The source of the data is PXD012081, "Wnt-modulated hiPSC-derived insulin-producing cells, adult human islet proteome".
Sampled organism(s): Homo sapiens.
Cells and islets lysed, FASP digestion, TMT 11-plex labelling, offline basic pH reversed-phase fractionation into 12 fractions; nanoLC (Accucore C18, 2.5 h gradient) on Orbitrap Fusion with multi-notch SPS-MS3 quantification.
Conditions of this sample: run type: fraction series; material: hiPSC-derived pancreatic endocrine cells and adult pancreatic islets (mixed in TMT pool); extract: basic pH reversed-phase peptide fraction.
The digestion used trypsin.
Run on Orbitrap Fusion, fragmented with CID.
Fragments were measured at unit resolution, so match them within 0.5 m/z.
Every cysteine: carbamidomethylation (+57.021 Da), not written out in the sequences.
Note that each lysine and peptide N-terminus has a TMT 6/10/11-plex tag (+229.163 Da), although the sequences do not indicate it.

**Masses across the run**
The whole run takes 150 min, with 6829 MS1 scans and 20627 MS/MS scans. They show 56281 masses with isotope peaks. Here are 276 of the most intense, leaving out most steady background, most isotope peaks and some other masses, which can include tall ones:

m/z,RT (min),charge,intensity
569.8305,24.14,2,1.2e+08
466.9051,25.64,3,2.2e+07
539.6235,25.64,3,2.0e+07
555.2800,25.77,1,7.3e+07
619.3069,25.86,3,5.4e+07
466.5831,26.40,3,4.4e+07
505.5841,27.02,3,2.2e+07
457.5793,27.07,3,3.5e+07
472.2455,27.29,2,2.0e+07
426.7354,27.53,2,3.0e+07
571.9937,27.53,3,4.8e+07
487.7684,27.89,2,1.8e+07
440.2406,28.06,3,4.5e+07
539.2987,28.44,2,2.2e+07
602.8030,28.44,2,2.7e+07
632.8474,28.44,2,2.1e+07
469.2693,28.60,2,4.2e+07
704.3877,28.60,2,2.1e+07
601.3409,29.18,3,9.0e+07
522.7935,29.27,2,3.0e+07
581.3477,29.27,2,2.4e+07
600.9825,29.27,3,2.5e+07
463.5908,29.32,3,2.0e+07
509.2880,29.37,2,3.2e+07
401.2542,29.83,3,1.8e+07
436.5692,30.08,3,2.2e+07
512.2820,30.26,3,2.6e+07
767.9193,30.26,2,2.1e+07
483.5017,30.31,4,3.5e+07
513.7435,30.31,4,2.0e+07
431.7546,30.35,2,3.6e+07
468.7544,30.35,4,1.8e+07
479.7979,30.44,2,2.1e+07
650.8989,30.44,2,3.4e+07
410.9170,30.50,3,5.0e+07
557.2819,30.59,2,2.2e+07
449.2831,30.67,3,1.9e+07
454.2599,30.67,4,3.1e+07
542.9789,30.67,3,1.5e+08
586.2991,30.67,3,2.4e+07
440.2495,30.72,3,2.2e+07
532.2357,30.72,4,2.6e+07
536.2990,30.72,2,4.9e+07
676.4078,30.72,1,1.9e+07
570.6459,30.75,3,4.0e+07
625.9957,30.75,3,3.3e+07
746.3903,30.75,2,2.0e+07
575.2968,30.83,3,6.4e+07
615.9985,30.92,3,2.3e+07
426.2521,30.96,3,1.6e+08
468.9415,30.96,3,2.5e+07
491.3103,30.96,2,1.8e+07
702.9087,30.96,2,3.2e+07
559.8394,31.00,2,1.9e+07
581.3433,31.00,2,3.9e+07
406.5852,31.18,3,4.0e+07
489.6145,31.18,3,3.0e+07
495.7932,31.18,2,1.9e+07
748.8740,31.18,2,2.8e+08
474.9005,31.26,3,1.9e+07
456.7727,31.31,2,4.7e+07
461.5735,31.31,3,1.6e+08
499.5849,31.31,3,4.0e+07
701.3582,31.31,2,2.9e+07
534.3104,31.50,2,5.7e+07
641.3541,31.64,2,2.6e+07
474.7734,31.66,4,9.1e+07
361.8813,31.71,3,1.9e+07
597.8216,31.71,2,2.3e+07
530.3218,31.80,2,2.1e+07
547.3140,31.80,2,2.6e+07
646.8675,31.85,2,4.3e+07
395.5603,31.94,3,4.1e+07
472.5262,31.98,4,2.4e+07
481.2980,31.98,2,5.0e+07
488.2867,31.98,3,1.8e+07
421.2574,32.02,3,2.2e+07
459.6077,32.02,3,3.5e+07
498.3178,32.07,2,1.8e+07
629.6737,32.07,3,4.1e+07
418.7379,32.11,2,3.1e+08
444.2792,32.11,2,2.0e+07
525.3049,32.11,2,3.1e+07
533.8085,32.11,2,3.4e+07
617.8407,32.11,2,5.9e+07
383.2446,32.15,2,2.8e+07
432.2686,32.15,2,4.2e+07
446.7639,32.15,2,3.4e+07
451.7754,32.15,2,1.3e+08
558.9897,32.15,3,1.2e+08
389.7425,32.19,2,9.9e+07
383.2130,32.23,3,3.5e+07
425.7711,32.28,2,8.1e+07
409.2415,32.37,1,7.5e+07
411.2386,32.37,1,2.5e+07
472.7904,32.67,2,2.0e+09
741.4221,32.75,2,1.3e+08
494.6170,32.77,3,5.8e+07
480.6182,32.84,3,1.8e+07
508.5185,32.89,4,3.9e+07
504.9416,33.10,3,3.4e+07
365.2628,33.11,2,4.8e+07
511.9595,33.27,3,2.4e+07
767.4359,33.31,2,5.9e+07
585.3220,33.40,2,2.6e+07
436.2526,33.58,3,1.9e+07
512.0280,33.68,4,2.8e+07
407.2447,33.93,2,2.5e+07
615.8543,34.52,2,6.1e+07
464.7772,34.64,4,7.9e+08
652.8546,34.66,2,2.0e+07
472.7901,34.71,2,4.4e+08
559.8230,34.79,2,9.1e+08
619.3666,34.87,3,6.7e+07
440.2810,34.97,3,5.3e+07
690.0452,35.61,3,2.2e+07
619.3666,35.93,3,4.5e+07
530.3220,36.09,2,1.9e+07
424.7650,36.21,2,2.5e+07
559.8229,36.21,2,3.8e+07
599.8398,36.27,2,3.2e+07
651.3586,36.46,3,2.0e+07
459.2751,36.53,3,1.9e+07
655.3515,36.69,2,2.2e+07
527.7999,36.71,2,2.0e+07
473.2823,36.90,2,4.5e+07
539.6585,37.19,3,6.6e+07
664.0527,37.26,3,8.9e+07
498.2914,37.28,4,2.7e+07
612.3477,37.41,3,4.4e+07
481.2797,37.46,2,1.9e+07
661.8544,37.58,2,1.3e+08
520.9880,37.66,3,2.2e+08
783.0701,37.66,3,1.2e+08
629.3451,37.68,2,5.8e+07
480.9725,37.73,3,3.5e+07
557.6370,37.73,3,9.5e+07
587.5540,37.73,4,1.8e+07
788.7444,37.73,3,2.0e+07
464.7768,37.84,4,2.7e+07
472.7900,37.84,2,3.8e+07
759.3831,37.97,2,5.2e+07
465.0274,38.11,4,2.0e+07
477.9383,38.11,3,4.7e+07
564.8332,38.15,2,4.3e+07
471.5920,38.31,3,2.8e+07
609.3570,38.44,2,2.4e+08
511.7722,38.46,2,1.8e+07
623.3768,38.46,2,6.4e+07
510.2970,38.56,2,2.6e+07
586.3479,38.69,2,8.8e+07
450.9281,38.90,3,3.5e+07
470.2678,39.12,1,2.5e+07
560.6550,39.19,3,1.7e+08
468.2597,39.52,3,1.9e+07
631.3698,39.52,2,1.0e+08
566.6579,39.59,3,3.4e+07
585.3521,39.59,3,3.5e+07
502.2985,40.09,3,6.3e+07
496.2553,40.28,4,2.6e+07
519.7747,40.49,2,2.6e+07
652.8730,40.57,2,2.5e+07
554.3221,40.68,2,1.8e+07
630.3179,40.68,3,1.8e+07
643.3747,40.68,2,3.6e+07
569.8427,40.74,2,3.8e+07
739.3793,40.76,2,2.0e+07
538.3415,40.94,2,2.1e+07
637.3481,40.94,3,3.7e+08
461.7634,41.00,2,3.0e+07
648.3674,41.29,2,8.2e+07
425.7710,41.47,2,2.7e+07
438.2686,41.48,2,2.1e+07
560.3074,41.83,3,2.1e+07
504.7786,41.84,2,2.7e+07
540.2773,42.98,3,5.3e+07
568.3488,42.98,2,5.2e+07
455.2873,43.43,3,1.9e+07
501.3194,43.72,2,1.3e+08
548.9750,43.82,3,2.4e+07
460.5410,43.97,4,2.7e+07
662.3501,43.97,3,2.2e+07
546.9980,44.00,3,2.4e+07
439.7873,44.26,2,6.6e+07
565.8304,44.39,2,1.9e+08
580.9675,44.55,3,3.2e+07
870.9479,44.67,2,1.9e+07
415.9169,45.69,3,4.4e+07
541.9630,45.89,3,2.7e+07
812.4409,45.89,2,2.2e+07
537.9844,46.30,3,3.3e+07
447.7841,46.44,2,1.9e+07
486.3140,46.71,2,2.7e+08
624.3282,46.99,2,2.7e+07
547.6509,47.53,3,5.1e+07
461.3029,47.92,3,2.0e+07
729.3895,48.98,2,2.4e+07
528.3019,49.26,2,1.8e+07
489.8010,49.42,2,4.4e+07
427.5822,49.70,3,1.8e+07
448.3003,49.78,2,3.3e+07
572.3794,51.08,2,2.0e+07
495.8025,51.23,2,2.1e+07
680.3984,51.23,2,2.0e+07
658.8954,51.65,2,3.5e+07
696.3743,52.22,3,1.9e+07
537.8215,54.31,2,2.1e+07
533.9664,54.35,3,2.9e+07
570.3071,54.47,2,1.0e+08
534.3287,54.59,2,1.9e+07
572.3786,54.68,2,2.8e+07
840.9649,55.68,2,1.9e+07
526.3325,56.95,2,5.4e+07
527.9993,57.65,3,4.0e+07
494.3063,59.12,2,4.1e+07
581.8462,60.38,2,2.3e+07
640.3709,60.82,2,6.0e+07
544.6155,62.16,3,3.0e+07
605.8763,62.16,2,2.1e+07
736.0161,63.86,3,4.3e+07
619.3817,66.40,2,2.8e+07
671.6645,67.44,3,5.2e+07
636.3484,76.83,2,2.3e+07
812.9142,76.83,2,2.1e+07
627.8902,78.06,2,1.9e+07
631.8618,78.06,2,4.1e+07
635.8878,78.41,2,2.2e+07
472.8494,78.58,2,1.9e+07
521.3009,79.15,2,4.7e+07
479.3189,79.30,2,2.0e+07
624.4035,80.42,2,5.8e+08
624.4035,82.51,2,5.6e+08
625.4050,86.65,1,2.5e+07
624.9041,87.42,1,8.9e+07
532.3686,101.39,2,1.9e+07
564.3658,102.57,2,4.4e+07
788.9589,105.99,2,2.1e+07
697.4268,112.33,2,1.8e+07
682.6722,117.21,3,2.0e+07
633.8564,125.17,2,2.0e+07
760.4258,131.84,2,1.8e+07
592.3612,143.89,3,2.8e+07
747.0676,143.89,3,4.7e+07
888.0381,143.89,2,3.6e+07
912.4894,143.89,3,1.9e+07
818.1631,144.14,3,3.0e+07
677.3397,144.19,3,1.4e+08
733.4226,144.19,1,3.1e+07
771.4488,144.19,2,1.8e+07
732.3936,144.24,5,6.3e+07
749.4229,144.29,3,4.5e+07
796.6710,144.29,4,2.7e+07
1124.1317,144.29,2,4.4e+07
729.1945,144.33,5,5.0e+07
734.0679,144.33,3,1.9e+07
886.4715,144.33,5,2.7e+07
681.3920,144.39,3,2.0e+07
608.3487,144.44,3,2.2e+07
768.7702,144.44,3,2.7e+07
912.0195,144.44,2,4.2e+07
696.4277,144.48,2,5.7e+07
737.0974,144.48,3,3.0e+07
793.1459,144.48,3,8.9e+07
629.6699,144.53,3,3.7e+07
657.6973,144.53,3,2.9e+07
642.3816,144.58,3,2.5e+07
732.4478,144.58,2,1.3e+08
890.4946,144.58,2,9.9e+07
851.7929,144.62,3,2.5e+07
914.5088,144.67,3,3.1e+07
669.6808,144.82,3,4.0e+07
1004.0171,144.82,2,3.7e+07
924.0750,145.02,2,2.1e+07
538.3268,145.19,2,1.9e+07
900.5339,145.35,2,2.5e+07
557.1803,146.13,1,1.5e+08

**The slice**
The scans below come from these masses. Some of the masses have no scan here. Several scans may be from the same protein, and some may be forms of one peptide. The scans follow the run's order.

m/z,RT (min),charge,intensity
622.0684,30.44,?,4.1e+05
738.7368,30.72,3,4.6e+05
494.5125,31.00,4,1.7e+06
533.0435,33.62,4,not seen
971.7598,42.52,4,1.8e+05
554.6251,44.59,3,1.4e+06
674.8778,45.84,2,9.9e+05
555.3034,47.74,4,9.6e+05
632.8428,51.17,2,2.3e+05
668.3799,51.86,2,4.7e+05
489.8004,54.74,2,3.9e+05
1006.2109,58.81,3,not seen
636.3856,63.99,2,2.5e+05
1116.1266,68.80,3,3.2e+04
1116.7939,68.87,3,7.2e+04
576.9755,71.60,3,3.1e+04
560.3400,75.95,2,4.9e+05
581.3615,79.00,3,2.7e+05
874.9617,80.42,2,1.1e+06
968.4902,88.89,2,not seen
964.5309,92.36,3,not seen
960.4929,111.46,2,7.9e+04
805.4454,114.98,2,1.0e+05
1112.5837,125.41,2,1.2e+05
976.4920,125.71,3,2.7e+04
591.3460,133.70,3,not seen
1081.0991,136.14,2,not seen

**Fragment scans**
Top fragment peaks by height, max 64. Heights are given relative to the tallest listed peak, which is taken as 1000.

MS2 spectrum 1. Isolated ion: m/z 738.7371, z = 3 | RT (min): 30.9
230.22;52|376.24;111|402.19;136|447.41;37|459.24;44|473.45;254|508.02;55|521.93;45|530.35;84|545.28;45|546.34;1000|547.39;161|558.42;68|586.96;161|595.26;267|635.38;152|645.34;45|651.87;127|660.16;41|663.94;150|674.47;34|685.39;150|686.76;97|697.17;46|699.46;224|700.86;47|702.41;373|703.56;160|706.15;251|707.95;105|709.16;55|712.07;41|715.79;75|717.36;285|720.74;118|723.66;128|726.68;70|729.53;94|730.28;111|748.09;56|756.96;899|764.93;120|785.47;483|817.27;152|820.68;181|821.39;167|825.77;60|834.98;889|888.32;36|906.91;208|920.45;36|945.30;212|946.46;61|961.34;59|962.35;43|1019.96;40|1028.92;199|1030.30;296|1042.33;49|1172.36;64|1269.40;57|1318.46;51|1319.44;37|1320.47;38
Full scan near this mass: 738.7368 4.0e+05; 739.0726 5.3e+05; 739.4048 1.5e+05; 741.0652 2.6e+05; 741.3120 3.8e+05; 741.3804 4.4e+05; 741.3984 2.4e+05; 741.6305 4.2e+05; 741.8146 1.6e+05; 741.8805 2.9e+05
Peptide matches:
1. GDKGEP(+15.99)GGPGADGVP(+15.99)GK, probability 0.60
Identified fragments: y3 546.34, b12++ 756.96, b14++ 834.98, b13++ 785.47, y5 702.41, y8++ or b5++ 473.45, b11++ 699.46, y8 or b5 945.30, y15++ 906.91, b8++ 586.96, y3 iso1 547.39, y5 iso1 703.56, y12++ or b9++ 635.38, y6 817.27, y5-NH3 685.39, b10++ 663.94, b2 402.19, y1 376.24, b7++ 558.42, b8 1172.36, y9 1042.33, y4 645.34, y9++ 521.93, y7 888.32

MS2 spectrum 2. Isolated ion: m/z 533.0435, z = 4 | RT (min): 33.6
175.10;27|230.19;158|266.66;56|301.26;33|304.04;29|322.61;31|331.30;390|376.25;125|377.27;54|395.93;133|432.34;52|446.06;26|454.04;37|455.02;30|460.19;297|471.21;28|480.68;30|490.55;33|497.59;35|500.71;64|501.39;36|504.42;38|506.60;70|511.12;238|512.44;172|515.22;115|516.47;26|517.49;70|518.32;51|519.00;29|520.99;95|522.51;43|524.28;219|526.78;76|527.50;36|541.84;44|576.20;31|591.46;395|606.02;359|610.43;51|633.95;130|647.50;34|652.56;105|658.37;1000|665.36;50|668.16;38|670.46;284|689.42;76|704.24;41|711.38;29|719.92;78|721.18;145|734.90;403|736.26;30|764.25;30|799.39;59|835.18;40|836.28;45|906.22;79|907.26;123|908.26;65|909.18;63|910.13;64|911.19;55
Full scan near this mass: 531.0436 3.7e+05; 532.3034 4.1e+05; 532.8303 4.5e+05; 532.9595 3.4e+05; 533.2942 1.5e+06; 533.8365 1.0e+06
Peptide matches:
1. AMKEYEEEERK, probability 0.99
Identified fragments: b8++ 734.90, y3++ 331.30, b6++ 606.02, y5++ or b4++ 460.19, b7++ 670.46, y1 376.25, y2-NH3 515.22, b9++ 799.39, b2 432.34, b1 301.26

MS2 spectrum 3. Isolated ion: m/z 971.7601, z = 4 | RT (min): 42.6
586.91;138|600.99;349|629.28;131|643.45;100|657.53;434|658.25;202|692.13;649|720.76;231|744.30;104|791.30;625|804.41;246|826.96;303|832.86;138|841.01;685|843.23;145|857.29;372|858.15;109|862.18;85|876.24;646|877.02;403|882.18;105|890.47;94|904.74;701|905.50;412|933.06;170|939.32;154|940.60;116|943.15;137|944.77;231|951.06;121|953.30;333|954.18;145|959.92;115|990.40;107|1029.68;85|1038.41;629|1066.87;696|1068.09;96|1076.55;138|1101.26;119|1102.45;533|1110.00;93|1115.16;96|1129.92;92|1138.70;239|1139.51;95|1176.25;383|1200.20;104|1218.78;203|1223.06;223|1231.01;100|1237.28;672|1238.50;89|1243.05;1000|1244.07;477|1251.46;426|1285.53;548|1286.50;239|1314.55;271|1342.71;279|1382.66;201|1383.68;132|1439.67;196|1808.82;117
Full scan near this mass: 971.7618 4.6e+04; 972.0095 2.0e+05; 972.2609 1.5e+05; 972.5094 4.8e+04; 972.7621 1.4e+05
Peptide matches:
1. GAP(+15.99)GEKGEGGPP(+15.99)GVAGPP(+15.99)GGSGPAGPP(+15.99)GP(+15.99)QGVKGER, probability 0.55
2. GAP(+15.99)GEKGEGGPP(+15.99)GVAGPP(+15.99)GGSGPAGP(+15.99)P(+15.99)GPQGVKGER, probability 0.05
Too few site-determining ions to place the modification firmly.
Identified fragments under the best match: b16++ or y17++ 904.74, y21++ or b20++ 1066.87, b14++ 841.01, y25++ 1237.28, y20++ or b19++ 1038.41, b13++ 791.30, y10 or y26++ 1285.53, y22++ 1102.45, b25++ 1251.46, y34+++ 1176.25, y26+++ or y6-NH3 857.29, b8++ 600.99, b17++ 953.30, y28++ 1342.71, b10 1314.55, y14++ 804.41, y33+++ or b22++ 1138.70, b24++ 1223.06, y11 1382.66, y12 1439.67, y9++ 586.91, y15++ 832.86, y31+++ 1076.55, y11 iso1 1383.68, b9++ or a5 629.28, y17 or b16 1808.82, y19++ 990.40, y10++ 643.45, b22-H2O++ 1129.92

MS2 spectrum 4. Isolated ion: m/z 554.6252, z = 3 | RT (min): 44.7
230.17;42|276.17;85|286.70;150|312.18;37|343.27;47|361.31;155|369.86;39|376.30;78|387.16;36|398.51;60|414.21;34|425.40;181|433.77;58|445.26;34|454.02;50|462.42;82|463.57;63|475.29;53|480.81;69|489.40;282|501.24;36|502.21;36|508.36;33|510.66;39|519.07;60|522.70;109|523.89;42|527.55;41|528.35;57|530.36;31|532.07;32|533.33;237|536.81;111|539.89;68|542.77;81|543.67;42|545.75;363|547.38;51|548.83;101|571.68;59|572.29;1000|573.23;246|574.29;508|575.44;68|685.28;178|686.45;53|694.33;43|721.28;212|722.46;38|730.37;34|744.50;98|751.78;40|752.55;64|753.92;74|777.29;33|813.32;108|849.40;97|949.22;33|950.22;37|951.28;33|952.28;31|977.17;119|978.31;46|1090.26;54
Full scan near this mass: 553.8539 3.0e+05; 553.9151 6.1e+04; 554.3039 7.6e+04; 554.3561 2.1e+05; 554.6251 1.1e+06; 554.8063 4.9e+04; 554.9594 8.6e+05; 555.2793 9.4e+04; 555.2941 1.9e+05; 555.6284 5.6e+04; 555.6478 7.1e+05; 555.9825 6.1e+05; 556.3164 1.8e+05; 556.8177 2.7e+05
Peptide matches:
1. QSEFQQLPYHR, probability 0.99
Identified fragments: y4 572.29, b3 574.29, b7++ 545.75, b6++ 489.40, y4 iso1 573.23, b4 721.28, b5++ 425.40, y5 685.28, b4++ 361.31, y4++ 286.70, b7-H2O++ 536.81, y6 813.32, precursor-H2O+++ 548.83, b10++ 744.50, b5 849.40, b3 iso1 575.44, y5 iso1 686.45, y3 475.29, y5++ 343.27, b4 iso1 722.46, y2 312.18, b2 445.26

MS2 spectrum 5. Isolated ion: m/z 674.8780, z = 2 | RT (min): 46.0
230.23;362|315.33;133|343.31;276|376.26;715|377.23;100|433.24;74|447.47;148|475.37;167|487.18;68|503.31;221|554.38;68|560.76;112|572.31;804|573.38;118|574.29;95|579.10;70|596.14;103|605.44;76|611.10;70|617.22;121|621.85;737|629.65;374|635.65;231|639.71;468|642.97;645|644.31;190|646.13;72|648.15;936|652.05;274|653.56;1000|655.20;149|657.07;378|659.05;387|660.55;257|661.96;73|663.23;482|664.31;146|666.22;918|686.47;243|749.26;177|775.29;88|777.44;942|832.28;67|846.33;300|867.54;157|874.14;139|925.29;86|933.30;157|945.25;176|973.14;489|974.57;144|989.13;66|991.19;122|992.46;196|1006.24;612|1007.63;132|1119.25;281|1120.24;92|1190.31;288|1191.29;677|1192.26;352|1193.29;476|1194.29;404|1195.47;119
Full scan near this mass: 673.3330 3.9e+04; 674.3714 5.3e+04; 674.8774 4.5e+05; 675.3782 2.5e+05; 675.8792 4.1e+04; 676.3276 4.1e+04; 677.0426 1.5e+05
Peptide matches:
1. LCCNPVK, probability 0.99
Identified fragments: b4 777.44, precursor-H2O++ 666.22, y3 572.31, y1 376.26, y6 1006.24, b3 663.23, y5 846.33, b1 343.31, y4 686.47, b2 503.31, a4 749.26, y2 475.37, b3 iso1 664.31, b5 874.14, a1 315.33, y3 iso1 573.38, y1 iso1 377.23, b3-NH3 646.13, y3-H2O 554.38

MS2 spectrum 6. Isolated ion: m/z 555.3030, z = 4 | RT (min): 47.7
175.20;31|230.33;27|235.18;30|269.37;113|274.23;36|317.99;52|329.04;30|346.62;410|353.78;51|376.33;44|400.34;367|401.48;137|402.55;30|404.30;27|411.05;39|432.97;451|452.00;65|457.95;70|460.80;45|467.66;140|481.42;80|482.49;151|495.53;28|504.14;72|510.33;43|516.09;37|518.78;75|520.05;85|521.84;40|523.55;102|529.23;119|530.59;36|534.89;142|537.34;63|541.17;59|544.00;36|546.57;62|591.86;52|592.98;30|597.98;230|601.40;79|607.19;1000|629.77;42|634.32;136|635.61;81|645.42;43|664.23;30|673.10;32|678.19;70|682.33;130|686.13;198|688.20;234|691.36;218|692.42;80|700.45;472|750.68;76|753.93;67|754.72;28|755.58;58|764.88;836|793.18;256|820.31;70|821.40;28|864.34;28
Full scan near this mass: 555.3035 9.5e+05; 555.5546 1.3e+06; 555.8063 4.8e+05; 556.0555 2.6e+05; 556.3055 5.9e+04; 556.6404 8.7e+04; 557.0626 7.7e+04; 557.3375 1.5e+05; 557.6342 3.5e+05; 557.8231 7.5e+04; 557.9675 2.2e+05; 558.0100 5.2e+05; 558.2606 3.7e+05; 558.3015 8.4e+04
Peptide matches:
1. KYGGPPPGWEGPHPQR, probability 0.99
Identified fragments: b8++ or b13+++ 607.19, b10++ 764.88, b4++ 432.97, y6++ 346.62, y3 400.34, b11++ 793.18, b8-H2O++ 597.98, y6 691.36, y3 iso1 401.48, y5 634.32, b15+++ 682.33, y4++ 269.37, b5++ 481.42, y6 iso1 692.42, y7 820.31, y4 537.34, y1 175.20, y7 iso1 821.40

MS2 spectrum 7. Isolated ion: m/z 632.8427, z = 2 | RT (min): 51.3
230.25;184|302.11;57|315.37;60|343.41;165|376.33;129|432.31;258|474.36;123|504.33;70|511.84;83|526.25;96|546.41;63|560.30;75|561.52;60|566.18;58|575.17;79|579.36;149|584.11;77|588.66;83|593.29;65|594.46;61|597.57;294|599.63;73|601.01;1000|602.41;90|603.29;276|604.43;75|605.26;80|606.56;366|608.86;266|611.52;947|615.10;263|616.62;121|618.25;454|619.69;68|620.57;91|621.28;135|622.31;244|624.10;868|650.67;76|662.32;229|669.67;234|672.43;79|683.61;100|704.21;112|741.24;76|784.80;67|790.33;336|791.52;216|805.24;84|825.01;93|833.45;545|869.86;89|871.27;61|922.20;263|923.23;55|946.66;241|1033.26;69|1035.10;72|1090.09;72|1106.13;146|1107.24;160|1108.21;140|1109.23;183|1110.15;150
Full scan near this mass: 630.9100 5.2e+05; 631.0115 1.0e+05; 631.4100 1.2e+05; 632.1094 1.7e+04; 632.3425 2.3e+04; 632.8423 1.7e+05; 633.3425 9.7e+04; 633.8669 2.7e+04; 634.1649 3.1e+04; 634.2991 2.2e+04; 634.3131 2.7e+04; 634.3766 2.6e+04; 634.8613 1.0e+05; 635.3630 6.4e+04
Peptide matches:
1. LMETEISGR, probability 0.99
Identified fragments: precursor-H2O++ 624.10, b5 833.45, b3 603.29, y4 432.31, b6 946.66, y6 662.32, b1 343.41, b2 474.36, b3 iso1 604.43, a1 315.37, y3-NH3 302.11

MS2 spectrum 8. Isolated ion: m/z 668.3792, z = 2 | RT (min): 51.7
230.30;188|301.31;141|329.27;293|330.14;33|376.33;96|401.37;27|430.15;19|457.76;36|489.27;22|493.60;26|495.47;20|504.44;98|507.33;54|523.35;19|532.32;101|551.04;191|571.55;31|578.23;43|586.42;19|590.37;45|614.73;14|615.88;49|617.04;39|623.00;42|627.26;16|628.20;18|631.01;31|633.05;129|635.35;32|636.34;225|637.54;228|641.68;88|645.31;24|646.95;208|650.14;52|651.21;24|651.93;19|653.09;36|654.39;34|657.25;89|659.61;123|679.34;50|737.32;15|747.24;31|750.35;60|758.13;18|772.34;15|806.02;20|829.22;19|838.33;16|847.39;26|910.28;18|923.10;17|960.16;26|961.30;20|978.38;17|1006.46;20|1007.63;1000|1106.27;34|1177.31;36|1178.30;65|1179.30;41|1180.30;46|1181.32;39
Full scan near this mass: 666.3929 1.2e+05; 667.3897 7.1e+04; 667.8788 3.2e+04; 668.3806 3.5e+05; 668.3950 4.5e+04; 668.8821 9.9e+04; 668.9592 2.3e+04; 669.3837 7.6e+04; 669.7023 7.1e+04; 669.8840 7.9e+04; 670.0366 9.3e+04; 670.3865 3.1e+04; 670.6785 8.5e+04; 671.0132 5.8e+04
Peptide matches:
1. VPCATAMK, probability 0.99
Identified fragments: y7 1007.63, b1 329.27, a1 301.31, precursor-H2O++ 659.61, y7++ 504.44, y1 376.33, b4 657.25, y5 750.35, y2 507.33, y4 679.34, y3 578.23, y2-H2O 489.27

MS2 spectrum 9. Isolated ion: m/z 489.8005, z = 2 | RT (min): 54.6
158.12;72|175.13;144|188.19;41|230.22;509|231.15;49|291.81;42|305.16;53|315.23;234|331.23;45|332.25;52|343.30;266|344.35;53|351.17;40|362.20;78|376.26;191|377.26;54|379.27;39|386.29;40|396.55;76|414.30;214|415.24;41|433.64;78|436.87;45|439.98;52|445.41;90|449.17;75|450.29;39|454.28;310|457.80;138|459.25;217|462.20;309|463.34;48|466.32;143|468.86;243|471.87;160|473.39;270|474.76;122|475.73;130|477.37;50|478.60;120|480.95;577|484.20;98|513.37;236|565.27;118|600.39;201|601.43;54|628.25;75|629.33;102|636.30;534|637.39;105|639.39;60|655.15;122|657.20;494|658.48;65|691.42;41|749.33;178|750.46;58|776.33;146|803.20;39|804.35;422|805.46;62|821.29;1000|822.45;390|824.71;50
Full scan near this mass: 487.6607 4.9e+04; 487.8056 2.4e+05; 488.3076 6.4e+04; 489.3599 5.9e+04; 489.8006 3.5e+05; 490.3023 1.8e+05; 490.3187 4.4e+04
Peptide matches:
1. IAVSGFR, probability 0.99
Identified fragments: precursor-H2O++ 480.95, y6 636.30, b6 804.35, b1 343.30, b3 513.37, a1 315.23, b2 414.30, b4 600.39, y1 175.13, y4 466.32, y5 565.27, y6 iso1 637.39, y3-NH3 362.20, y4-NH3 449.17, y1-NH3 158.12, b6 iso1 805.46, b5-H2O 639.39, b4 iso1 601.43, y2-NH3 305.16, b2 iso1 415.24, a2 386.29, y3 379.27

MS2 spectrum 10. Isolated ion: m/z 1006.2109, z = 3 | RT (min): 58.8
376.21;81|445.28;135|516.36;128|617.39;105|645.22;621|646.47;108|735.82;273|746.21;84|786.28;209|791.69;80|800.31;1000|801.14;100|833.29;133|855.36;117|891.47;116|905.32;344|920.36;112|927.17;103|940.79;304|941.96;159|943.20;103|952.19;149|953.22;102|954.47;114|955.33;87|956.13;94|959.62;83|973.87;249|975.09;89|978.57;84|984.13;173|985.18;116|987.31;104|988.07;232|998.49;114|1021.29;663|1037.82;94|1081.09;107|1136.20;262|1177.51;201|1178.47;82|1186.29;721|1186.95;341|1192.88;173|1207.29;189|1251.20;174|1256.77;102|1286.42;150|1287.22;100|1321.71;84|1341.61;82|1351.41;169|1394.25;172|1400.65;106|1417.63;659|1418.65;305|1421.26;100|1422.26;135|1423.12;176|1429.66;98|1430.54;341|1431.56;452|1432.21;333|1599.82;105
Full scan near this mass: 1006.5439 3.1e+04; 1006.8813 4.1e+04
Peptide matches:
1. SQAEPLSGNKEPLADTSSNQQK, probability 0.99
Identified fragments: b11++ 800.31, y18++ 1186.29, y7 1021.29, y11 1417.63, b4 645.22, b13++ 905.32, y11 iso1 1418.65, b14++ 940.79, b10++ 735.82, y8 or b18++ 1136.20, y9 1207.29, y19++ 1251.20, b19++ 1192.88, y20++ 1286.42, y13++ 952.19, y5 833.29, b6 855.36, b15++ 998.49, y6 920.36, b11 1599.82, y15++ 1037.82, y4 746.21, y21-H2O++ 1341.61, y1 376.21

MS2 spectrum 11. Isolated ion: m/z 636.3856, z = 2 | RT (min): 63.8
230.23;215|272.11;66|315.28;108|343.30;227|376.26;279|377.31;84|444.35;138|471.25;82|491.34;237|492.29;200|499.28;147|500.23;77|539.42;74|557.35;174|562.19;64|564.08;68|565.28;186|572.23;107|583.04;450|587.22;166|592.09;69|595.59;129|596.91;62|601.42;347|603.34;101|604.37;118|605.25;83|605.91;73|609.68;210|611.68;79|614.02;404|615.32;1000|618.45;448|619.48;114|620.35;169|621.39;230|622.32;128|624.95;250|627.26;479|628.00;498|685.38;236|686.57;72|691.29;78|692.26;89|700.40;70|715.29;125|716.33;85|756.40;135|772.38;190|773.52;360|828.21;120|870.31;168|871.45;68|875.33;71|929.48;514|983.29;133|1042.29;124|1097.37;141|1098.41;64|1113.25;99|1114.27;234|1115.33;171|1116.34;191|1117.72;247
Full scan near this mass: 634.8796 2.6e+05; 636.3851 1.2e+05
Peptide matches:
1. LTIQANLNR, probability 0.99
Identified fragments: y8 929.48, precursor-H2O++ 627.26, b4 685.38, b1 343.30, b3 557.35, b6 870.31, y5 587.22, y4-NH3 499.28, b2 444.35, b5 756.40, y6 715.29, y7 828.21, a1 315.28, b3-H2O 539.42, b4 iso1 686.57, b6 iso1 871.45, y2-NH3 272.11

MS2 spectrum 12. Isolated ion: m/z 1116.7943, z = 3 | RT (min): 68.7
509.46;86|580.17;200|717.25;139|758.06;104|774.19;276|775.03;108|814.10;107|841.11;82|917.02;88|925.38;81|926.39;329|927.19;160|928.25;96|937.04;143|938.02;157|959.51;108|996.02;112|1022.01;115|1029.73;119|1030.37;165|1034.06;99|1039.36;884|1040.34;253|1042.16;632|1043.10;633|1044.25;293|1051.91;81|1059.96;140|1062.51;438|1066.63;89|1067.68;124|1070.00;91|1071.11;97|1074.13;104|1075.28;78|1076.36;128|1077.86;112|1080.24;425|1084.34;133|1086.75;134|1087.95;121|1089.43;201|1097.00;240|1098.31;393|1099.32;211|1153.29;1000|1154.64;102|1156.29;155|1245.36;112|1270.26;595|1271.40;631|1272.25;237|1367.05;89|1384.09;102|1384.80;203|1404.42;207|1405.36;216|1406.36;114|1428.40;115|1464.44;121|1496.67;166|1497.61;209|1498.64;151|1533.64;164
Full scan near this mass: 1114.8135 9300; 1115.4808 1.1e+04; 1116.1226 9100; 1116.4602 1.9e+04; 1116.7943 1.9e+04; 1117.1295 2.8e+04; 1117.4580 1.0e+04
Peptide matches:
1. SGYYNLDGGNPEGCTQCFCYGHSASCR isolated at M+2, probability 0.95
Identified fragments: y20++ 1153.29, y17++ 1039.36, b17-H2O++ 1043.10, b7 1042.16, b10 1270.26, y9-NH3 1080.24, y7 774.19, y24++ 1405.36, b25-H2O++ 1497.61, y11 1404.42, y5 580.17, b12 1496.67, b9 1156.29, y8 937.04, y6 717.25, y7 iso1 775.03, b5 814.10, b22++ 1384.09, b17++ 1051.91

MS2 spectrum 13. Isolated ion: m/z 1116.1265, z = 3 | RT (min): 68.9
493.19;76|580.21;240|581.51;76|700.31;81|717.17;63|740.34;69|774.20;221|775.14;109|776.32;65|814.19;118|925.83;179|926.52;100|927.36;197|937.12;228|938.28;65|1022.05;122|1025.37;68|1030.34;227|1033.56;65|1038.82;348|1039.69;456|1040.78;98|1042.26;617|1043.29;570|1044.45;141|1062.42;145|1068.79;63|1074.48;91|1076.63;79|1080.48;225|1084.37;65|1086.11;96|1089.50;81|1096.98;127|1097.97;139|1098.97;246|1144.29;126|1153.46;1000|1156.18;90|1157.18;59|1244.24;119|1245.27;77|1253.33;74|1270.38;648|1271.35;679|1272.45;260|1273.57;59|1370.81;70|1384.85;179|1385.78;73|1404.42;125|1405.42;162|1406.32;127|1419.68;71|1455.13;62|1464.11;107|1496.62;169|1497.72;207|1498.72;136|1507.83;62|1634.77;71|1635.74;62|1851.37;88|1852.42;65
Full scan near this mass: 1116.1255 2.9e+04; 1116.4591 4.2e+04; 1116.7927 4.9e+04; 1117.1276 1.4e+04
Peptide matches:
1. SGYYNLDGGNPEGCTQCFCYGHSASCR, probability 0.99
Identified fragments: b10 1270.38, b7 1042.26, y17++ 1038.82, y5 580.21, y8 937.12, y7 774.20, b25-H2O++ 1497.72, b6 927.36, y15++ 925.83, b12 1496.62, y24++ 1405.42, y20-NH3++ or y20-H2O++ 1144.29, y11 1404.42, y10 1244.24, b5 814.19, y7 iso1 775.14, b4 700.31, y10 iso1 1245.27, y4 493.19, b10-NH3 1253.33, b7-NH3 1025.37, y8 iso1 938.28, y6 717.17

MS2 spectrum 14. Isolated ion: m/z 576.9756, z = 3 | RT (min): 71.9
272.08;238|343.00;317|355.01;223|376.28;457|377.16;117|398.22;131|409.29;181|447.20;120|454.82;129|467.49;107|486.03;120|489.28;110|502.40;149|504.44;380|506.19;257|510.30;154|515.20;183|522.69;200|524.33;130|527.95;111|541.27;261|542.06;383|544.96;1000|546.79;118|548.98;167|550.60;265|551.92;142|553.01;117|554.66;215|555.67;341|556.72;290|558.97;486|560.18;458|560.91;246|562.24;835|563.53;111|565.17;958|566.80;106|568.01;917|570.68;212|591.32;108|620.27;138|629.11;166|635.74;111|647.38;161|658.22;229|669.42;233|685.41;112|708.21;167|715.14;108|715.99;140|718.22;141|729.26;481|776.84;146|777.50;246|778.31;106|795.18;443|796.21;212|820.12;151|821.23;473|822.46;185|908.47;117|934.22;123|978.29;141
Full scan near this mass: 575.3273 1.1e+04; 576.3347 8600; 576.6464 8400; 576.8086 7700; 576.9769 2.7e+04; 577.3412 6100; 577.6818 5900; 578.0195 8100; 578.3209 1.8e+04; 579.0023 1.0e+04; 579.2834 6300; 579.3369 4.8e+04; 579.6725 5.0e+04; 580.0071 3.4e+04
Peptide matches:
1. Q(+0.98)ADLYISEGLHPR, probability 0.95
Identified fragments: b3 544.96, b11++ 729.26, b5 821.23, y7 795.18, y2 272.08, b4 658.22, y7 iso1 796.21, y6 708.21, y7++ 398.22, y8++ 454.82, b6 934.22, y8 908.47

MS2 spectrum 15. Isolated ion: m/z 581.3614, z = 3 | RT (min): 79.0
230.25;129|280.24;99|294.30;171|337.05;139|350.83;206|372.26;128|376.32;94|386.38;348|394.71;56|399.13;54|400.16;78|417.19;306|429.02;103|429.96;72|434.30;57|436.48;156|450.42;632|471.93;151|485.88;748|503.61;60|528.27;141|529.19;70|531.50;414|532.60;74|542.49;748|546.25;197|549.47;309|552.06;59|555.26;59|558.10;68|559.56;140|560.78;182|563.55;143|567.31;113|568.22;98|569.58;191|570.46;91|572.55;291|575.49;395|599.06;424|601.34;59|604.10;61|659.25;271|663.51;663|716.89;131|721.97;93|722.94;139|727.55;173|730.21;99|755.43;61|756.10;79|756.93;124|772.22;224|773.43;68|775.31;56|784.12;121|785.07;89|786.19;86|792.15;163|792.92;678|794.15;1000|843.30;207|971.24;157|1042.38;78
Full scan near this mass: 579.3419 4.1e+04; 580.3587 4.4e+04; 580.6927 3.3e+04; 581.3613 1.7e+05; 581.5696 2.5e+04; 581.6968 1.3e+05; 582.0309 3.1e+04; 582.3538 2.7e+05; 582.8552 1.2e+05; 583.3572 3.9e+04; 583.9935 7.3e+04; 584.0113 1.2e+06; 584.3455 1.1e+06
Peptide matches:
1. KLAQALLEQGGR, probability 0.99
Identified fragments: b5++ or y9++ 485.88, b6++ 542.49, b8++ 663.51, b4++ 450.42, b7++ 599.06, precursor-H2O+++ 575.49, b3++ or y7++ 386.38, y4 417.19, y6 659.25, y7 772.22, y8 843.30, b2++ 350.83, y5 546.25, b9++ 727.55, b1++ 294.30, y9 971.24, b10++ 756.10, y4-NH3 400.16, y10 1042.38, y4-H2O 399.13

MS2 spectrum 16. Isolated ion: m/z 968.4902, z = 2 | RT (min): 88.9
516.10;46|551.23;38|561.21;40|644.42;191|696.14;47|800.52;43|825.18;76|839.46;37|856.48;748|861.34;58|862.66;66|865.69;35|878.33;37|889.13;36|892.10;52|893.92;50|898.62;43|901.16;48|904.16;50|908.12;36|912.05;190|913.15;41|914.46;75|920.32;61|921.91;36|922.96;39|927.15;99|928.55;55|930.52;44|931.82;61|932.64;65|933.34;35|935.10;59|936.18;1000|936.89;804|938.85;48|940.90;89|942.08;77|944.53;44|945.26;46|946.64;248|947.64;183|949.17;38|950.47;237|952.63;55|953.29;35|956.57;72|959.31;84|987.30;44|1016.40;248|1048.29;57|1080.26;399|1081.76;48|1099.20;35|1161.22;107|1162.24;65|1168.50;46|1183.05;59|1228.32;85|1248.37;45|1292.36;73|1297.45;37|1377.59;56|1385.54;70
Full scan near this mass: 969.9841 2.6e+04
Peptide matches:
1. SMLM(+15.99)EQDPDVAVTVR, probability 0.85
Identified fragments: y8 856.48, b7 1080.26, y6 644.42, y11 1228.32, precursor-H2O++ 959.31, b9 1292.36, b3 561.21, y9-H2O 953.29

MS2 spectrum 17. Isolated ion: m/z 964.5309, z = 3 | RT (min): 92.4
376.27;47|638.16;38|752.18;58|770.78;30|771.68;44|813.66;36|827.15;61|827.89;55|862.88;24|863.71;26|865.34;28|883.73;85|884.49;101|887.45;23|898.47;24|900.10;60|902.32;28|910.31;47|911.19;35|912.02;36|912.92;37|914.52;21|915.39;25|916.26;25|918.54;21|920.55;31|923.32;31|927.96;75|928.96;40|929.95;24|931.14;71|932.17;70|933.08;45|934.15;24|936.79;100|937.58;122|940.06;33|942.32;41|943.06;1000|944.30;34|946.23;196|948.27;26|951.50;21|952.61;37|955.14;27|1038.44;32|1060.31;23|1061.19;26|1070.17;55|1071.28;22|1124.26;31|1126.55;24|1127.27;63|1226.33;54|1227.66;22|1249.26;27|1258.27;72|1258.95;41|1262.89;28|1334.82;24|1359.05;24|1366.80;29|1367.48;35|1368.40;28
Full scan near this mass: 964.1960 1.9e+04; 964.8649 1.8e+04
Peptide matches:
1. HAAENPGKYNILGTNTIM(+15.99)DK isolated at M+1, probability 0.55
2. HAAENP(+15.99)GKYNILGTNTIMDK isolated at M+1, probability 0.30
Too few site-determining ions to place the modification firmly.
Identified fragments under the best match: b12++ 884.49, b5 752.18, b10++ 770.78

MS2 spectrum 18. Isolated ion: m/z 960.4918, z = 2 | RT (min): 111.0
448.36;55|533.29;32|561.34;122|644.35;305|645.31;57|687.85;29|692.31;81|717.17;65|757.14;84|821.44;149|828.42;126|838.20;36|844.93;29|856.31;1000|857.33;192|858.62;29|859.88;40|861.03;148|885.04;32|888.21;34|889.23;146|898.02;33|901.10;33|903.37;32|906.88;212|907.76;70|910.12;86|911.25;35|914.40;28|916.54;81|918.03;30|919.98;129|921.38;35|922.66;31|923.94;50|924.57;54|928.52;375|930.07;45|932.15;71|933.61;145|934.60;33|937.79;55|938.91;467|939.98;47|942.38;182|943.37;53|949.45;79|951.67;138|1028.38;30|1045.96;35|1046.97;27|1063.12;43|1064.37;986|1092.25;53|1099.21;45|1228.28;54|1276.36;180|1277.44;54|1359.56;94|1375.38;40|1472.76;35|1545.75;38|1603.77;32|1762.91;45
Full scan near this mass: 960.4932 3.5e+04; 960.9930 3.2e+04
Relative to scan 16, the neutral mass is about 16.00 Da lighter. The peaks in common include that scan's b3, y6 and y8. Shifted by that mass: scan 16's b7 to 1064.37, b9 to 1276.36.
Peptide matches:
1. SMLMEQDPDVAVTVR, probability 0.99
Identified fragments: y8 856.31, b7 1064.37, y6 644.35, y8 iso1 857.33, b9 1276.36, b5 821.44, precursor-H2O++ 951.67, b3 561.34, y12 1359.56, b4 692.31, b6 949.45, y6 iso1 645.31, b2 448.36, b9 iso1 1277.44, b12 1545.75, y13 1472.76, a6 921.38, y14 1603.77, a3 533.29

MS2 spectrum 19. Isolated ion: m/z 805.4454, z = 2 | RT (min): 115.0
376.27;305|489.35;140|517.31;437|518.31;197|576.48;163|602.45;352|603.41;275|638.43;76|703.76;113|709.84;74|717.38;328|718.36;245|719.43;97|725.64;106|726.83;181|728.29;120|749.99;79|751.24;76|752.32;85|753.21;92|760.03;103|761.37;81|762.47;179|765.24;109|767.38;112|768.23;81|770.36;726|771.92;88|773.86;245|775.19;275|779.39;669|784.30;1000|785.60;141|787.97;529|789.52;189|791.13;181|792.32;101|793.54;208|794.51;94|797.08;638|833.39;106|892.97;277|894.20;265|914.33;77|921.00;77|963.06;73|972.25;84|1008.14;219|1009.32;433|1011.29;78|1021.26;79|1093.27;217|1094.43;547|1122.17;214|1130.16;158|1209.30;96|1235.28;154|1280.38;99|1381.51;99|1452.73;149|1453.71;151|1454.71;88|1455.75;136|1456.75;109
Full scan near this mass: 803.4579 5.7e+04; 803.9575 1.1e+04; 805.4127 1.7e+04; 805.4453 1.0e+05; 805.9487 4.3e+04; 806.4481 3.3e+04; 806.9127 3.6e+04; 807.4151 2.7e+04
Peptide matches:
1. TADN(+0.98)FNDILK, probability 0.65
2. TADNFN(+0.98)DILK, probability 0.25
Too few site-determining ions to place the modification firmly.
Identified fragments under the best match: b5 779.39, b3 517.31, y3 602.45, y4 717.38, y1 376.27, b3 iso1 518.31, y2 489.35, b5-H2O 761.37

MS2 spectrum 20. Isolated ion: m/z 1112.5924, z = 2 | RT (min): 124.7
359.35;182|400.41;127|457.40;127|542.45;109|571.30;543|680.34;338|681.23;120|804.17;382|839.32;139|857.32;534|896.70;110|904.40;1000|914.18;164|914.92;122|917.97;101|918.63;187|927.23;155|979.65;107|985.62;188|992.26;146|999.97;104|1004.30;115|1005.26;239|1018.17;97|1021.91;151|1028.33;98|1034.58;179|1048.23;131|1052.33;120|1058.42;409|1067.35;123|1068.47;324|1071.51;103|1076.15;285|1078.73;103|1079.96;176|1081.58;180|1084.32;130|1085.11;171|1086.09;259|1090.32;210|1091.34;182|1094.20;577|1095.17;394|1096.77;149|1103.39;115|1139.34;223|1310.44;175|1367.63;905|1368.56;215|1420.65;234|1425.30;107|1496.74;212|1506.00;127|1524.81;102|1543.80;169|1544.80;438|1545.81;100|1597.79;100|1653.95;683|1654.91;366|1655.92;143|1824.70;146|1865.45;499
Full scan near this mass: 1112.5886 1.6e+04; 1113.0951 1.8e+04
Peptide matches:
1. GLGLGTEGPQGTGGLEPDLAR, probability 0.99
Identified fragments: y14 1367.63, b16 1653.95, y5 571.30, b7 857.32, y11-NH3 1068.47, y14 iso1 1368.56, y15 1496.74, y3 359.35, y13 1310.44, y9 927.23, y19 1824.70, b7-H2O 839.32, b2 400.41, b3 457.40, precursor-H2O++ 1103.39, a4 542.45, b15 1524.81, y16 1597.79, y10 1028.33

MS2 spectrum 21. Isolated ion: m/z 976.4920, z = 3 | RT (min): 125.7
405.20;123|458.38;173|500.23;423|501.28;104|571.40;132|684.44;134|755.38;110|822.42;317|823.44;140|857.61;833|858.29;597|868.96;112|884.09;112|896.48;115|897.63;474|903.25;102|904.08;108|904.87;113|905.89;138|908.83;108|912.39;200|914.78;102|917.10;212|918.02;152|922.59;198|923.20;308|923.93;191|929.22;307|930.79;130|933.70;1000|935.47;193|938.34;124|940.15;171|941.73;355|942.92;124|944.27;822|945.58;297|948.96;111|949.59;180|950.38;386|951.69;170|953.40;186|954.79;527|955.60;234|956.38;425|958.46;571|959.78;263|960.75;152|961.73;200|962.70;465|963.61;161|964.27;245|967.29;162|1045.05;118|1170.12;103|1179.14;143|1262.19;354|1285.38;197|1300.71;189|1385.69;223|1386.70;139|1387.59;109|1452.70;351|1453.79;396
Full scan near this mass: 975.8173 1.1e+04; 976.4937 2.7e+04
Peptide matches:
1. VEIIANDQGN(+0.98)RTTPSYVAFTDTER, probability 0.50
2. VEIIAN(+0.98)DQGNRTTPSYVAFTDTER, probability 0.05
Too few site-determining ions to place the modification firmly.
Identified fragments under the best match: b21++ 1262.19, y14++ or b13++ 822.42, y11 1285.38, b2 458.38, y21++ 1179.14, b4 684.44, b3 571.40, y8 938.34, y3 405.20, b17++ 1045.05, b5 755.38, y16++ 908.83

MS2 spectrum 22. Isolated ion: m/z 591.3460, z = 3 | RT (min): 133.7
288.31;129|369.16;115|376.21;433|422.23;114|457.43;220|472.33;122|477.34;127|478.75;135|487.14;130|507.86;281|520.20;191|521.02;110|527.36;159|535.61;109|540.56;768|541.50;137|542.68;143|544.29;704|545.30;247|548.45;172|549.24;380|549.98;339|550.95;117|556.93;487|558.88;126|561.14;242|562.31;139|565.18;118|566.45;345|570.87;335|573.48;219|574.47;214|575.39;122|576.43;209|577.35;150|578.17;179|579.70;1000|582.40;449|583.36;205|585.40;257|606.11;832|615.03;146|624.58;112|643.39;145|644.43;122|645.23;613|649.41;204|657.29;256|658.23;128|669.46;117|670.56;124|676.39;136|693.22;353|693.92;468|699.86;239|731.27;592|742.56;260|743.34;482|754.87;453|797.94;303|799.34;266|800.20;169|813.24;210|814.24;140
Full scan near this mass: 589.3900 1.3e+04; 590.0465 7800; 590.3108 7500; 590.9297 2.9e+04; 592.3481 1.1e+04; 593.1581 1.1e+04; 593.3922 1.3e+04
Peptide matches:
1. NLQASGLTTLGQALR, probability 0.99
Identified fragments: y5 544.29, b5 743.34, b8++ 507.86, y6 657.29, y5 iso1 545.30, b7++ or b2 457.43, b10++ 615.03, b11++ 643.39, y4 or y9++ 487.14, y2 288.31

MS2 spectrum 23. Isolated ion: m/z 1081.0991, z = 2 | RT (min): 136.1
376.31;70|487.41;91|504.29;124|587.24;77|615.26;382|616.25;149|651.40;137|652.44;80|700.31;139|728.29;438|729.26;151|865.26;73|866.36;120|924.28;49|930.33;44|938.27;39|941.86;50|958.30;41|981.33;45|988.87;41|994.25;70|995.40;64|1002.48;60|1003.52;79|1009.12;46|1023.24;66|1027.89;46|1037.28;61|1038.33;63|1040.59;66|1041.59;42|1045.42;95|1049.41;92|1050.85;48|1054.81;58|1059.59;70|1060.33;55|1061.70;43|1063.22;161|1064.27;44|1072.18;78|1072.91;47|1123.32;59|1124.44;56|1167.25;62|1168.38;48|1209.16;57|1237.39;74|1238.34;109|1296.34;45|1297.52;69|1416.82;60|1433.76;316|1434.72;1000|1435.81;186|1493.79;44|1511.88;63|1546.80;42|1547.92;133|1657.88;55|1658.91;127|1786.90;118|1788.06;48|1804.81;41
Peptide matches:
1. EQQLPVNEETLFQK, probability 0.99
Identified fragments: b4 728.29, b3 615.26, y10 1433.76, b4 iso1 729.26, b3 iso1 616.25, a4 700.31, y3 651.40, y2 504.29, b2 487.41, precursor-H2O++ 1072.18, a3 587.24, y1 376.31, b7 1038.33, y10-NH3 1416.82, b11-NH3 1493.79, y11 1546.80

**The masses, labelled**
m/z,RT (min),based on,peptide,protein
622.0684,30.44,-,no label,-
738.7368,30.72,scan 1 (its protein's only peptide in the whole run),GDKGEP(+15.99)GGPGADGVP(+15.99)GK (uncertain),"COL3A1, if the peptide is right (rests on one peptide)"
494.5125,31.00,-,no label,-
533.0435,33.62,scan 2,AMKEYEEEERK,CDC37
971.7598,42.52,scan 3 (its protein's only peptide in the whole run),GAP(+15.99)GEKGEGGPP(+15.99)GVAGPP(+15.99)GGSGPAGPP(+15.99)GP(+15.99)QGVKGER (uncertain),"COL3A1, if the peptide is right (rests on one peptide)"
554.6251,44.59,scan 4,QSEFQQLPYHR,CNOT1
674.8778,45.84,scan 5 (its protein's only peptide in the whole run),LCCNPVK,SIRT1 (rests on one peptide)
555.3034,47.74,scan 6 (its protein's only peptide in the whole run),KYGGPPPGWEGPHPQR,RBM47 (rests on one peptide)
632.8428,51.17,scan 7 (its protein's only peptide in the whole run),LMETEISGR,NAV2 (rests on one peptide)
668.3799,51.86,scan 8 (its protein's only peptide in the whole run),VPCATAMK,RPAP1 (rests on one peptide)
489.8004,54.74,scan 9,IAVSGFR,-
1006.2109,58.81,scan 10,SQAEPLSGNKEPLADTSSNQQK,YLPM1
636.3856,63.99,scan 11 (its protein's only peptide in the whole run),LTIQANLNR,GTF3C4 (rests on one peptide)
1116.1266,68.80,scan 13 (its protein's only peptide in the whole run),SGYYNLDGGNPEGCTQCFCYGHSASCR,LAMC2 (rests on one peptide)
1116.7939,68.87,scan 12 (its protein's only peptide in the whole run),SGYYNLDGGNPEGCTQCFCYGHSASCR isolated at M+2,LAMC2 (rests on one peptide)
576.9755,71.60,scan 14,Q(+0.98)ADLYISEGLHPR,CCT6A (or a close relative)
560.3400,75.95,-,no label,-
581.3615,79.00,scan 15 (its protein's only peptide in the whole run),KLAQALLEQGGR,ANKLE2 (rests on one peptide)
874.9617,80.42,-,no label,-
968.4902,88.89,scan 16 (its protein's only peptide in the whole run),SMLM(+15.99)EQDPDVAVTVR,NOC3L (rests on one peptide)
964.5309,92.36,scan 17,HAAENPGKYNILGTNTIM(+15.99)DK isolated at M+1 (site uncertain),HNRNPU
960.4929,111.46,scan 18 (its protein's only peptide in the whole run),SMLMEQDPDVAVTVR,NOC3L (rests on one peptide)
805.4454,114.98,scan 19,TADN(+0.98)FNDILK (site uncertain),RNF213
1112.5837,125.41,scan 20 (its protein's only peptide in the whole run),GLGLGTEGPQGTGGLEPDLAR,RNF31 (rests on one peptide)
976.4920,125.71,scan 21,VEIIANDQGN(+0.98)RTTPSYVAFTDTER (only a guess),"HSPA1A (or a close relative), if the peptide is right"
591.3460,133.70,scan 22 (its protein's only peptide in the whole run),NLQASGLTTLGQALR,INTS6L (rests on one peptide)
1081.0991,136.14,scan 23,EQQLPVNEETLFQK,POGZ